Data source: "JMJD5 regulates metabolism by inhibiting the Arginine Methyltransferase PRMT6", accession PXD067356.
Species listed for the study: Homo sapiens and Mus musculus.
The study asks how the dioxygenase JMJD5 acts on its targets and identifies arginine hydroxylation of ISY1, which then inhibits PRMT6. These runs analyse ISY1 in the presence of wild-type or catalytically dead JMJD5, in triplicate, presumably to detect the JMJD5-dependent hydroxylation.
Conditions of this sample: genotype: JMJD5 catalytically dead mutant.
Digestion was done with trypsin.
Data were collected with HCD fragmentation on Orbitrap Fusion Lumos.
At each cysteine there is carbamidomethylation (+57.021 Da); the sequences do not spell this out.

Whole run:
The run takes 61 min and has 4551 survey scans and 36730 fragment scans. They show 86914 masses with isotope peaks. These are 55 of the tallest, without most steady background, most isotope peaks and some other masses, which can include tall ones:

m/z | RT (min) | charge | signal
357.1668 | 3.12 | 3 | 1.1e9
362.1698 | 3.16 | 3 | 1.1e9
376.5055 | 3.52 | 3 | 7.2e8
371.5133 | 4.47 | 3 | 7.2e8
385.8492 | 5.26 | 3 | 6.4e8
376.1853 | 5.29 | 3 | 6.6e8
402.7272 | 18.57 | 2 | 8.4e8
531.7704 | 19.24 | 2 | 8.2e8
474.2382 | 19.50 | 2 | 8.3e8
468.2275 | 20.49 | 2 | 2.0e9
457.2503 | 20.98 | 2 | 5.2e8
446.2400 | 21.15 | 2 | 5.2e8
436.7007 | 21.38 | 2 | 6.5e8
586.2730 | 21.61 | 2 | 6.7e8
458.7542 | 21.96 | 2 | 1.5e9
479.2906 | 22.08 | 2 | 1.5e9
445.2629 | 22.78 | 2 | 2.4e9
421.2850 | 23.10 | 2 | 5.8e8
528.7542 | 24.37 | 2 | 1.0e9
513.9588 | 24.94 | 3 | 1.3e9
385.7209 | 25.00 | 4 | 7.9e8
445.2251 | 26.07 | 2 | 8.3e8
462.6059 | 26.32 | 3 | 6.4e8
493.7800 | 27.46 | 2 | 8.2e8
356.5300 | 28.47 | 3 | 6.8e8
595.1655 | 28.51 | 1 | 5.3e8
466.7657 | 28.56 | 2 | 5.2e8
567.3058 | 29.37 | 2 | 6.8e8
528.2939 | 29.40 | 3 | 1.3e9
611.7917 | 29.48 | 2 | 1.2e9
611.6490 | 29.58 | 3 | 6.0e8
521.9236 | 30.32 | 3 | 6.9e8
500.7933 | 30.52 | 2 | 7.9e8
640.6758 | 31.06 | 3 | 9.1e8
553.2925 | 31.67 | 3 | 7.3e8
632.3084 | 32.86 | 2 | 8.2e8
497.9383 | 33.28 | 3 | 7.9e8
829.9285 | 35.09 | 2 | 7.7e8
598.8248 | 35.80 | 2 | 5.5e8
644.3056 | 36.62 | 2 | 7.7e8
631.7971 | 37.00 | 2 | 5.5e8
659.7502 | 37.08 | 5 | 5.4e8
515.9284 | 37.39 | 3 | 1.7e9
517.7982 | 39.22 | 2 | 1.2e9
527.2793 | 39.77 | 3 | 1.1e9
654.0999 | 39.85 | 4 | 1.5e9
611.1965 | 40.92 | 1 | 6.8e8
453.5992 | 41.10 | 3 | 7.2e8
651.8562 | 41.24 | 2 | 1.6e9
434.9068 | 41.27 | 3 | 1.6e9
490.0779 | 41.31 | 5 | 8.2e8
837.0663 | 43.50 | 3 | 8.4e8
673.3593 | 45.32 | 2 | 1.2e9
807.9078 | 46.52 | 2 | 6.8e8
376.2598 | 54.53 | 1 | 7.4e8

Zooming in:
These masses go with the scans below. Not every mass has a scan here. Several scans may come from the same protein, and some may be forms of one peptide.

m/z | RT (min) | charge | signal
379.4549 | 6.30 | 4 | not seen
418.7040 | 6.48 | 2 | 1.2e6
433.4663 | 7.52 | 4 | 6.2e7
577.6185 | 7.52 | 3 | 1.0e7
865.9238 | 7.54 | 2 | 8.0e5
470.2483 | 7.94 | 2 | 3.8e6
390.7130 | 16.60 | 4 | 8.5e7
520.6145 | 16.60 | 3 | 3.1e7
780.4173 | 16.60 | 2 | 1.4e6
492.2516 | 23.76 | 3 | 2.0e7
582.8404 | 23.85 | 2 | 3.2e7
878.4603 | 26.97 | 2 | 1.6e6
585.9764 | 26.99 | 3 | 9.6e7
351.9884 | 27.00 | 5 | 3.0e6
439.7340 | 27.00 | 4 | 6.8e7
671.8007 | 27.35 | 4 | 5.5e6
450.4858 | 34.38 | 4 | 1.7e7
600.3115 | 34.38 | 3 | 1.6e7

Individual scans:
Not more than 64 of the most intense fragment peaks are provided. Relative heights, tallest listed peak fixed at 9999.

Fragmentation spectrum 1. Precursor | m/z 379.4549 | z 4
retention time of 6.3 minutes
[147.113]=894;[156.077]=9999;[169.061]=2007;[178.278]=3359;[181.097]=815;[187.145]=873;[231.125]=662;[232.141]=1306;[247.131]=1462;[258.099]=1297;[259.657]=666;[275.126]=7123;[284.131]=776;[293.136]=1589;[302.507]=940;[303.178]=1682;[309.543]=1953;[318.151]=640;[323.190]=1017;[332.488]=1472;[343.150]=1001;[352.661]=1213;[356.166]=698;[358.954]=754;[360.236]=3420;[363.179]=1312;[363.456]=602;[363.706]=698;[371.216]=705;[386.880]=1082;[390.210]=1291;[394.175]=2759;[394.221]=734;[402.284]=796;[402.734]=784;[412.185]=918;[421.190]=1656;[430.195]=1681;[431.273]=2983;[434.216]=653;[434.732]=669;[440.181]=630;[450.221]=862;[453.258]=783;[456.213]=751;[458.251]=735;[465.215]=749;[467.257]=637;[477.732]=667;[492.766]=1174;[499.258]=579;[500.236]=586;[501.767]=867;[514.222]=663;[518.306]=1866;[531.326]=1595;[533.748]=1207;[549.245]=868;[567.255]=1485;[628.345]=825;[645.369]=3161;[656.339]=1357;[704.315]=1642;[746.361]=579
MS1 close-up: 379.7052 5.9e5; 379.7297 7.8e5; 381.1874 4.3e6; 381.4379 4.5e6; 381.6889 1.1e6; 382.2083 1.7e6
Identified fragments: 360.236 -> y3, 431.273 -> y4, 518.306 -> y5, 147.113 -> y1, 363.706 -> precursor-CH4SO^4+i, 259.657 -> y5^2, 363.456 -> precursor-CH4SO^4, 499.258 -> b8^2
Potential peptides:
* HREM[+15.9949]RGLTSAGRK, 0.90
Source protein: Large ribosomal subunit protein eL15 (RPL15, P61313)

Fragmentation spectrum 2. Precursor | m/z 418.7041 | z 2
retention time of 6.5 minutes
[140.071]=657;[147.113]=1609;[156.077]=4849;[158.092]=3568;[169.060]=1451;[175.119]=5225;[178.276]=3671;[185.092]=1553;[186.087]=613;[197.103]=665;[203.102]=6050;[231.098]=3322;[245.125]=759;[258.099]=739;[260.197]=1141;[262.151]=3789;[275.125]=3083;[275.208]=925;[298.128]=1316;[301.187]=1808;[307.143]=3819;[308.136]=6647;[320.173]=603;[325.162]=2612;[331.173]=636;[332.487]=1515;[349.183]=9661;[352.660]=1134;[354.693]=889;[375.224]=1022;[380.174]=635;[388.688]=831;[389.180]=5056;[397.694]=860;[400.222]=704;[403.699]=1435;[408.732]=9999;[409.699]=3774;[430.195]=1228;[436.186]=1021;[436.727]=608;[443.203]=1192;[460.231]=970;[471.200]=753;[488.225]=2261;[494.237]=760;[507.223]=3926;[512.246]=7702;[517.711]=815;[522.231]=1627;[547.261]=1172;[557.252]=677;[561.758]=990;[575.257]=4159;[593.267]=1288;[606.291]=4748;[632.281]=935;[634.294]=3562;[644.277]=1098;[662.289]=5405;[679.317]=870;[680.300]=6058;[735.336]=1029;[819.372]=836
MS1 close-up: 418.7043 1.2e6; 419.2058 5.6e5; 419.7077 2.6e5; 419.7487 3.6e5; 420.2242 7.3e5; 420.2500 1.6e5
Identified fragments: 349.183 -> y3, 512.246 -> y4, 308.136 -> b3-NH3, 662.289 -> b6, 175.119 -> y1, 575.257 -> b5, 262.151 -> y2, 409.699 -> precursor-H2O^2, 158.092 -> y1-NH3, 634.294 -> a6, 325.162 -> b3, 488.225 -> b4, 169.060 -> b2, 547.261 -> a5, 644.277 -> b6-H2O, 460.231 -> a4, 494.237 -> y4-H2O, 245.125 -> y2-NH3, 471.200 -> b4-NH3, 557.252 -> b5-H2O, 331.173 -> y3-H2O
Potential peptides:
* [-17.0265]-QGRYSSR, 0.80
Source protein: RNA-binding protein 33 (RBM33, Q96EV2), if the peptide is right

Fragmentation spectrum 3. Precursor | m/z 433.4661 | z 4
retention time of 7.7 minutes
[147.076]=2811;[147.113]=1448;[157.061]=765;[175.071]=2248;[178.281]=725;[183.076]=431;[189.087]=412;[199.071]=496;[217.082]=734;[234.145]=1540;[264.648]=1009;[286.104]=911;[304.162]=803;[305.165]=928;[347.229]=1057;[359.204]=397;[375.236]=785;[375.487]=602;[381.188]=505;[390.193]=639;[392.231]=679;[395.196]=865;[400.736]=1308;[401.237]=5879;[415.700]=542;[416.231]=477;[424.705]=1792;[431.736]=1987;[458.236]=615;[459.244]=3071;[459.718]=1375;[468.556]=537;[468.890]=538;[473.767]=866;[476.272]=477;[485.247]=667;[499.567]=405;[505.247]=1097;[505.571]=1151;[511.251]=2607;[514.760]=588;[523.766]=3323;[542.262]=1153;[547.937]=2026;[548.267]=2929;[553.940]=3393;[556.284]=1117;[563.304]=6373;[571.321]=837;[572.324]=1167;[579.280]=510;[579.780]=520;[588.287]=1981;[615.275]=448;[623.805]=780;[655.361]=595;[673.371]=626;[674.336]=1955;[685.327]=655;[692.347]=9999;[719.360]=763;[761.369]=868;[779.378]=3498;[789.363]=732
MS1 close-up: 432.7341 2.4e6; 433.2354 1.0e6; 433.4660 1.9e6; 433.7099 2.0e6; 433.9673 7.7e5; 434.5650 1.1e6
Identified fragments: 553.940 -> y13^3, 523.766 -> y8^2, 459.244 -> y7^2, 511.251 -> y12^3, 588.287 -> y9^2, 147.113 -> y1, 556.284 -> b5, 623.805 -> y10^2, 485.247 -> b4, 685.327 -> b6, 514.760 -> y8-H2O^2, 579.780 -> y9-H2O^2+i, 579.280 -> y9-H2O^2, 183.076 -> b2-NH3, 359.204 -> y5^2
Potential peptides:
* AQREAEEAEREERK, 0.99
Source protein: DDRGK domain-containing protein 1 (DDRGK1, Q96HY6)

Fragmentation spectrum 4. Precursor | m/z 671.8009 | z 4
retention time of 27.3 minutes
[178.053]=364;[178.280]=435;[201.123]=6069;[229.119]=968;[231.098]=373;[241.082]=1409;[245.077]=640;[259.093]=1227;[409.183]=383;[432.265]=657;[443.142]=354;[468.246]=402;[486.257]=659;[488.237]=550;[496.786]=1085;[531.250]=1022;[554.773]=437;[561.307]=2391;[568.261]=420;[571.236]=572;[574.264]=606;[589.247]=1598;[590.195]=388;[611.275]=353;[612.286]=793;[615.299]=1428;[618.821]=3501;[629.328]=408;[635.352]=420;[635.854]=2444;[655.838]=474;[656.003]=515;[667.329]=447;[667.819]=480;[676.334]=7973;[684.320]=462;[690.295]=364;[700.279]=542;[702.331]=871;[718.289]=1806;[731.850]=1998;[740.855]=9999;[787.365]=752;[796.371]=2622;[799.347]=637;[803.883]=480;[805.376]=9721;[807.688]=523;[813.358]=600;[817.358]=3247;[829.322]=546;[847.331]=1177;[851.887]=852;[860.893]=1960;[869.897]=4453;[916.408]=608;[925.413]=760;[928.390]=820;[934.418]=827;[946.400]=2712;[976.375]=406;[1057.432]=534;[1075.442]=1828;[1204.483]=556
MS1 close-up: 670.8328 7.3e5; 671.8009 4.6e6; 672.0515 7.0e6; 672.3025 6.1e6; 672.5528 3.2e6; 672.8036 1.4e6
Identified fragments: 740.855 -> y12^2, 805.376 -> y13^2, 676.334 -> y11^2, 201.123 -> a2, 869.897 -> y14^2, 618.821 -> y10^2, 817.358 -> b7, 946.400 -> b8, 796.371 -> y13-H2O^2, 561.307 -> y9^2, 731.850 -> y12-H2O^2, 860.893 -> y14-H2O^2, 1075.442 -> b9, 615.299 -> b5, 241.082 -> internal EE-H2O, 259.093 -> internal EE, 496.786 -> y8^2, 229.119 -> b2, 702.331 -> b6, 934.418 -> y15^2, 928.390 -> b8-H2O, 925.413 -> y15-H2O^2, 486.257 -> b4, 432.265 -> y7^2, 245.077 -> internal DE, 799.347 -> b7-H2O, 1204.483 -> b10, 1057.432 -> b9-H2O, 667.819 -> y11-NH3^2, 684.320 -> b6-H2O, 667.329 -> y11-H2O^2, 468.246 -> b4-H2O, 409.183 -> b7^2, 231.098 -> internal EE-CO
Potential peptides:
* DIKEESDEEEEDDEESGRLRFK, 0.99
Source protein: RNA-binding protein 33 (RBM33, Q96EV2)

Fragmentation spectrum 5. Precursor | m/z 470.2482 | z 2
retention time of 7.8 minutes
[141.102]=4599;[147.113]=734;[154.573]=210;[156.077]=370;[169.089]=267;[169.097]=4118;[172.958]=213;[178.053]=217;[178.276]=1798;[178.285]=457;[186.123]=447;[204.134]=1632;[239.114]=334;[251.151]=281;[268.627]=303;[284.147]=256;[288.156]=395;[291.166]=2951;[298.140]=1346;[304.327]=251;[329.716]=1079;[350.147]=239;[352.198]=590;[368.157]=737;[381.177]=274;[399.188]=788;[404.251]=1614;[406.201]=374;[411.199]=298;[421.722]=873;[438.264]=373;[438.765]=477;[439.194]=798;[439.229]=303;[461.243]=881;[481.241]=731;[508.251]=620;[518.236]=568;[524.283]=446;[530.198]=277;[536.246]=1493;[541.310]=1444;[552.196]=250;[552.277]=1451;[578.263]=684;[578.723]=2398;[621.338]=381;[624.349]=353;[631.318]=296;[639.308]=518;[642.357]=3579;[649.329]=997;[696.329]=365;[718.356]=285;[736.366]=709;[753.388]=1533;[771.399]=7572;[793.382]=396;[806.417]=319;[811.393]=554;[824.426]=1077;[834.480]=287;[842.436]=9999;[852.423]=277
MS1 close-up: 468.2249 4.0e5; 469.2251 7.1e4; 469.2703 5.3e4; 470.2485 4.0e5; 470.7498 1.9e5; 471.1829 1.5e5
Identified fragments: 842.436 -> y8, 771.399 -> y7, 141.102 -> a2, 169.097 -> b2, 642.357 -> y6, 291.166 -> y3, 204.134 -> y2, 404.251 -> y4, 753.388 -> y7-H2O, 536.246 -> b5, 541.310 -> y5, 298.140 -> b3, 824.426 -> y8-H2O, 649.329 -> b6, 461.243 -> precursor-H2O^2, 421.722 -> y8^2, 439.194 -> internal AETH, 399.188 -> b4, 368.157 -> internal ETH, 147.113 -> y1, 481.241 -> internal ETHL, 736.366 -> b7, 508.251 -> a5, 352.198 -> internal THL, 518.236 -> b5-H2O, 186.123 -> y2-H2O, 524.283 -> y5-NH3, 793.382 -> b8, 621.338 -> a6, 624.349 -> y6-H2O, 239.114 -> internal TH, 268.627 -> b5^2, 439.229 -> internal THLS, 631.318 -> b6-H2O, 718.356 -> b7-H2O, 251.151 -> internal HL, 381.177 -> b4-H2O, 350.147 -> internal ETH-H2O
Potential peptides:
* PAETHLSGK, 0.99
Source protein: DDRGK domain-containing protein 1 (DDRGK1, Q96HY6)

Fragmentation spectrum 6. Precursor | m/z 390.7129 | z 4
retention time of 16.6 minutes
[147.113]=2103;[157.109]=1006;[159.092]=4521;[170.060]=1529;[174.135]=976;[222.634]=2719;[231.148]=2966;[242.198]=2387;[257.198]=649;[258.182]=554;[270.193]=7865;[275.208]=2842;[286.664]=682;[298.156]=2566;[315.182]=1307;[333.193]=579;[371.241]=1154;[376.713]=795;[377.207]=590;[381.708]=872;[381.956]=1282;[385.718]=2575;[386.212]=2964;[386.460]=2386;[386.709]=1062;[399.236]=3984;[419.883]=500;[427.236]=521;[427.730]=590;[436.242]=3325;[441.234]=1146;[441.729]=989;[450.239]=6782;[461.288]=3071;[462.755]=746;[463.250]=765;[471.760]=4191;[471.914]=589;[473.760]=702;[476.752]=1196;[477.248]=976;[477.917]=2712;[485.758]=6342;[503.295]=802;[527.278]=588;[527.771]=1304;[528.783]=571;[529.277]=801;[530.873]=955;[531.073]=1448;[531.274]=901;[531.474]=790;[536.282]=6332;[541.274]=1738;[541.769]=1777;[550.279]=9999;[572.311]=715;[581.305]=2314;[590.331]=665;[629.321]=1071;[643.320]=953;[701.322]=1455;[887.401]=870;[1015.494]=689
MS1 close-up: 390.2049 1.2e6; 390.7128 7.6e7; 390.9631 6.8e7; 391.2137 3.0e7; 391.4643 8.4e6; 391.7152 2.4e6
Identified fragments: 550.279 -> b9^2, 270.193 -> b2, 450.239 -> b7^2, 485.758 -> b8^2, 159.092 -> imm(W), 399.236 -> b3, 461.288 -> y3, 231.148 -> y3^2, 386.212 -> precursor-H2O^4, 275.208 -> y2, 222.634 -> y3-NH3^2, 385.718 -> b6^2, 242.198 -> a2, 386.460 -> precursor-NH3^4, 581.305 -> y9^2, 147.113 -> y1, 541.769 -> b9-NH3^2, 541.274 -> b9-H2O^2, 315.182 -> internal WK, 476.752 -> b8-H2O^2, 371.241 -> a3, 441.234 -> b7-H2O^2, 386.709 -> precursor-NH3^4+i, 441.729 -> b7-NH3^2, 477.248 -> b8-NH3^2, 643.320 -> b10^2, 529.277 -> y8-NH3^2, 376.713 -> b6-H2O^2, 473.760 -> y7^2, 286.664 -> y4-H2O^2, 590.331 -> y4, 257.198 -> y2-H2O, 377.207 -> b6-NH3^2, 471.914 -> b11^3, 528.783 -> y8-H2O^2, 258.182 -> y2-NH3
Potential peptides:
* RLESQREAEWKK, 0.99
Source protein: DDRGK domain-containing protein 1 (DDRGK1, Q96HY6)

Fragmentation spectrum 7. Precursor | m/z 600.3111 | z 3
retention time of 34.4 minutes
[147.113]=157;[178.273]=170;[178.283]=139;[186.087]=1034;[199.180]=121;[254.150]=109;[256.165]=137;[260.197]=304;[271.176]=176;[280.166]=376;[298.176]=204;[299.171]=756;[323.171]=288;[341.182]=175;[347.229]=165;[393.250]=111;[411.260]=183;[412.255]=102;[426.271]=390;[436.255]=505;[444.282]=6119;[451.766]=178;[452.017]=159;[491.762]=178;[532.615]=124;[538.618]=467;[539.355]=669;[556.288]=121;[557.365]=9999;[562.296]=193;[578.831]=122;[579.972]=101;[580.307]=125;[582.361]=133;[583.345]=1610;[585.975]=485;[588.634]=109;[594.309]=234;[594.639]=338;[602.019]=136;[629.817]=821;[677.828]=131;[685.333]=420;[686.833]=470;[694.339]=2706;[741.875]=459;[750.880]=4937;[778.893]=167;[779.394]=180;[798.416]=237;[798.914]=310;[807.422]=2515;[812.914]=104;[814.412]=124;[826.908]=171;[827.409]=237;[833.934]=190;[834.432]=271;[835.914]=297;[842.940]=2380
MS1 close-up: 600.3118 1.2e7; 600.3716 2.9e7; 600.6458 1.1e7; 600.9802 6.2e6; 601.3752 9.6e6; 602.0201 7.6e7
Identified fragments: 750.880 -> y11^2, 807.422 -> y12^2, 842.940 -> y13^2, 186.087 -> b2, 629.817 -> y9^2, 299.171 -> b3, 538.618 -> y12^3, 741.875 -> y11-H2O^2, 594.639 -> precursor-NH3^3, 798.914 -> y12-NH3^2, 834.432 -> y13-NH3^2, 827.409 -> b13^2+i, 798.416 -> y12-H2O^2, 594.309 -> precursor-H2O^3, 562.296 -> y13^3, 833.934 -> y13-H2O^2, 491.762 -> y7^2, 271.176 -> a3, 826.908 -> b13^2, 147.113 -> y1, 556.288 -> y8^2, 412.255 -> b4
Potential peptides:
* [+43.0058]-AALLEFEERERQHK, 0.85
Source protein: RNA-binding protein 33 (RBM33, Q96EV2)

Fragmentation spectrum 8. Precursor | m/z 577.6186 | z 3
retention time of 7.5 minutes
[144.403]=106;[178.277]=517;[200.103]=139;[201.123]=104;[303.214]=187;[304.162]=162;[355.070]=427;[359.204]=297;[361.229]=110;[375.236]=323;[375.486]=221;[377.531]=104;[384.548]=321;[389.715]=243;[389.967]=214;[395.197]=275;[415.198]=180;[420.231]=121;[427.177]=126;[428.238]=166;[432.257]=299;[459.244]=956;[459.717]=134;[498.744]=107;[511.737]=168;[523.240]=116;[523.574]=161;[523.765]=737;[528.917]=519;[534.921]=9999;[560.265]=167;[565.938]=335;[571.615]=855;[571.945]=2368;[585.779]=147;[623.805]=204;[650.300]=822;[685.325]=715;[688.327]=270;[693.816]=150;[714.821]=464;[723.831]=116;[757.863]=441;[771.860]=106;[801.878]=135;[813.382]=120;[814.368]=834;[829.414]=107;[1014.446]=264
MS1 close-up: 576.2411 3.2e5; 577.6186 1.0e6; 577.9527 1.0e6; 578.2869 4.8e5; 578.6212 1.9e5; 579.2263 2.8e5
Same neutral mass as scan 3, in a different charge state and at about the same time. Recurring here: scan 3's b6, y5^2, y7^2, y8^2 and y10^2.
Identified fragments: 571.945 -> precursor-NH3^3, 459.244 -> y7^2, 571.615 -> precursor-H2O^3, 814.368 -> b7, 650.300 -> b11^2, 523.765 -> y8^2, 685.325 -> b6, 714.821 -> b12^2, 757.863 -> y12-NH3^2, 432.257 -> y3, 359.204 -> y5^2, 688.327 -> y11^2, 1014.446 -> b9, 623.805 -> y10^2, 303.214 -> y2, 585.779 -> b10^2, 200.103 -> b2, 829.414 -> y6-NH3
Potential peptides:
* AQREAEEAEREERK, 0.99
Source protein: DDRGK domain-containing protein 1 (DDRGK1, Q96HY6)

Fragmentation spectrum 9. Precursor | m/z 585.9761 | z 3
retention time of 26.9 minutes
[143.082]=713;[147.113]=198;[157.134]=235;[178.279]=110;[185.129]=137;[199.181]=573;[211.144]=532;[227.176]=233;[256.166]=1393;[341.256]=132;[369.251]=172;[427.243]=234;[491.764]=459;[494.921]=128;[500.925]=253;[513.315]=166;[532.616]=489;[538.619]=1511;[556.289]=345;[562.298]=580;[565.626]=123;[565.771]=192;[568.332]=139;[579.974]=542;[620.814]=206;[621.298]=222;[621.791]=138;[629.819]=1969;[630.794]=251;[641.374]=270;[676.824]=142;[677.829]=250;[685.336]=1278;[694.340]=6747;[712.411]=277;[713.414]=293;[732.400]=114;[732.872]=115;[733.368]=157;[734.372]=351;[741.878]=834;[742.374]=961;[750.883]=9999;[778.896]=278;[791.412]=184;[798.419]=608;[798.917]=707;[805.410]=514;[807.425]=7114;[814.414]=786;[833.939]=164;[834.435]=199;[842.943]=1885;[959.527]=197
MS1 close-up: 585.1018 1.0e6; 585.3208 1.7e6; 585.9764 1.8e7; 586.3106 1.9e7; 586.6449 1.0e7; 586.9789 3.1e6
Compared with scan 7, this peptide measures about 43.01 Da lighter. The peaks in common include scan 7's y7^2, y8^2, y9^2, y11^2, y12^2, y12^3, y13^2 and y13^3. Moved by the same mass, divided by the ion's charge: scan 7's b2 to 143.082, b3 to 256.166, b4 to 369.251, b13^2 to 805.410.
Identified fragments: 750.883 -> y11^2, 807.425 -> y12^2, 694.340 -> y10^2, 629.819 -> y9^2, 842.943 -> y13^2, 538.619 -> y12^3, 256.166 -> b3, 685.336 -> y10-H2O^2, 742.374 -> y11-NH3^2, 741.878 -> y11-H2O^2, 143.082 -> b2, 798.917 -> y12-NH3^2, 798.419 -> y12-H2O^2, 562.298 -> y13^3, 199.181 -> internal LL-CO, 579.974 -> precursor-H2O^3, 805.410 -> b13^2, 491.764 -> y7^2, 556.289 -> y8^2, 500.925 -> y11^3, 157.134 -> internal AL-CO, 427.243 -> y6^2, 227.176 -> internal LL, 620.814 -> y9-H2O^2, 834.435 -> y13-NH3^2, 147.113 -> y1, 369.251 -> b4, 833.939 -> y13-H2O^2, 568.332 -> y4, 185.129 -> internal AL, 341.256 -> a4
Potential peptides:
* AALLEFEERERQHK, 0.99
Source protein: RNA-binding protein 33 (RBM33, Q96EV2)

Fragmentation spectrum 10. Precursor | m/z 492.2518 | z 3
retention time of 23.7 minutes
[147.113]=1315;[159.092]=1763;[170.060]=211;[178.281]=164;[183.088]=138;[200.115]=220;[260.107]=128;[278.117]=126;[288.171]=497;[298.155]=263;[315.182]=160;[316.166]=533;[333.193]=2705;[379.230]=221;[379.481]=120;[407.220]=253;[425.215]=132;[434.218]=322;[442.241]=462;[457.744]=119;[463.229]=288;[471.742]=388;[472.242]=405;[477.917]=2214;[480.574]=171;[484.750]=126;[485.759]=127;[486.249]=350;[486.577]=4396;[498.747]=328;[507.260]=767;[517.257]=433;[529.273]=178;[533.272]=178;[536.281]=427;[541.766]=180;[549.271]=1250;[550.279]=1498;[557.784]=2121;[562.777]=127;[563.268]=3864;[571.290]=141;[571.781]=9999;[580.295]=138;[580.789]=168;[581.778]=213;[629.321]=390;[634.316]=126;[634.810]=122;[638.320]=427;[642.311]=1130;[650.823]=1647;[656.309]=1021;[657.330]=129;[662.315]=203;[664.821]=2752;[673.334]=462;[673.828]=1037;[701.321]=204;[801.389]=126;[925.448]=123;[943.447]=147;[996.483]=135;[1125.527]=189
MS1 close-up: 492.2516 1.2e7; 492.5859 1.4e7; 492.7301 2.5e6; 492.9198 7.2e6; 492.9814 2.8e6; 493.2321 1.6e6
Identified fragments: 571.781 -> b9^2, 486.577 -> precursor-NH3^3, 563.268 -> b9-NH3^2, 664.821 -> b10^2, 333.193 -> y2, 159.092 -> imm(W), 147.113 -> y1, 656.309 -> b10-NH3^2, 507.260 -> b8^2, 316.166 -> y2-NH3, 442.241 -> b3, 517.257 -> y8^2, 638.320 -> y10^2, 472.242 -> b7^2+i, 629.321 -> y10-H2O^2, 471.742 -> b7^2, 486.249 -> precursor-H2O^3, 498.747 -> b8-NH3^2, 463.229 -> b7-NH3^2, 407.220 -> b6^2, 200.115 -> b1, 581.778 -> y9^2, 662.315 -> y5, 1125.527 -> b9-NH3, 533.272 -> y4, 529.273 -> b4, 315.182 -> y2-H2O, 996.483 -> b8-NH3, 425.215 -> b3-NH3, 657.330 -> b5, 562.777 -> b9-H2O^2, 801.389 -> y6-NH3, 925.448 -> b7-NH3
Potential peptides:
* [+43.0058]-RLESQREAEWK, 0.85
Source protein: DDRGK domain-containing protein 1 (DDRGK1, Q96HY6)

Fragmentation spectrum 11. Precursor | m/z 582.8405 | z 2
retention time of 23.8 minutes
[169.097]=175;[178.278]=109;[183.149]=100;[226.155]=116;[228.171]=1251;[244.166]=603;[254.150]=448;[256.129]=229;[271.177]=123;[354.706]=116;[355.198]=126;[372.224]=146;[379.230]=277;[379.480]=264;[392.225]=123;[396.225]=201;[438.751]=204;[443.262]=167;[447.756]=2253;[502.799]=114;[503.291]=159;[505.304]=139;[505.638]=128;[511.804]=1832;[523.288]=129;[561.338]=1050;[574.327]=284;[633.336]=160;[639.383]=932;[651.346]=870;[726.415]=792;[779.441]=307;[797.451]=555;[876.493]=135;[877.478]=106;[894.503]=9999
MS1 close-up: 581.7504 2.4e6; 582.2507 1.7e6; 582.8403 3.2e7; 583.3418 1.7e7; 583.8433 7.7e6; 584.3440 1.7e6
Identified fragments: 894.503 -> y9, 447.756 -> y9^2, 511.804 -> y10^2, 639.383 -> y6, 726.415 -> y7, 244.166 -> y2, 797.451 -> y8, 254.150 -> b2-NH3, 779.441 -> y8-H2O, 574.327 -> precursor-NH3^2, 256.129 -> internal PAS, 438.751 -> y9-H2O^2, 396.225 -> internal PVAQ, 169.097 -> internal PA, 443.262 -> y4, 503.291 -> y10-NH3^2, 372.224 -> y3, 876.493 -> y9-H2O, 523.288 -> internal PASPVA, 355.198 -> y3-NH3, 271.177 -> b2, 354.706 -> y7-H2O^2, 226.155 -> y2-H2O, 502.799 -> y10-H2O^2, 877.478 -> y9-NH3
Potential peptides:
* [+43.0058]-VKPASPVAQPK, 0.90
Source protein: RNA-binding protein 33 (RBM33, Q96EV2)

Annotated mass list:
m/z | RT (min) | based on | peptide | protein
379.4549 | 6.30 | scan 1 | HREM[+15.9949]RGLTSAGRK | RPL15
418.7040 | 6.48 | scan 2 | [-17.0265]-QGRYSSR (uncertain) | RBM33, if the peptide is right
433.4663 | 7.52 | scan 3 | AQREAEEAEREERK | DDRGK1
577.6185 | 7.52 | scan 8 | AQREAEEAEREERK | DDRGK1
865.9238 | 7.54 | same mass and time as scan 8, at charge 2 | AQREAEEAEREERK | DDRGK1
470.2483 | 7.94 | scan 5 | PAETHLSGK | DDRGK1
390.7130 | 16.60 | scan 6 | RLESQREAEWKK | DDRGK1
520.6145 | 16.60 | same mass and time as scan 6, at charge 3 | RLESQREAEWKK | DDRGK1
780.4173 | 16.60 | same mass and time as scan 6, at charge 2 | RLESQREAEWKK | DDRGK1
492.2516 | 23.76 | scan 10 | [+43.0058]-RLESQREAEWK | DDRGK1
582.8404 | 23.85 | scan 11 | [+43.0058]-VKPASPVAQPK | RBM33
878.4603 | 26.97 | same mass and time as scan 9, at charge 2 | AALLEFEERERQHK | RBM33
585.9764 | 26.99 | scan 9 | AALLEFEERERQHK | RBM33
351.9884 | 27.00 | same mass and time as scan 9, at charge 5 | AALLEFEERERQHK | RBM33
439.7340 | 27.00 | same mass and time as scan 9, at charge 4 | AALLEFEERERQHK | RBM33
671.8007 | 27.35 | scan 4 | DIKEESDEEEEDDEESGRLRFK | RBM33
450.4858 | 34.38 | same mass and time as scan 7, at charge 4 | [+43.0058]-AALLEFEERERQHK | RBM33
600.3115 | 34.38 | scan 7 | [+43.0058]-AALLEFEERERQHK | RBM33

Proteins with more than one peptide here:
- Scans 3, 5, 6, 8 and 10: 4 peptides of DDRGK domain-containing protein 1 (DDRGK1, Q96HY6). These scans cover residues 108-116 and 133-158 of its 314 residues.
- Scans 4, 7, 9 and 11: 3 peptides of RNA-binding protein 33 (RBM33, Q96EV2). These scans cover residues 200-221, 254-267 and 761-771 of its 1170 residues. Scan 2 may belong here too.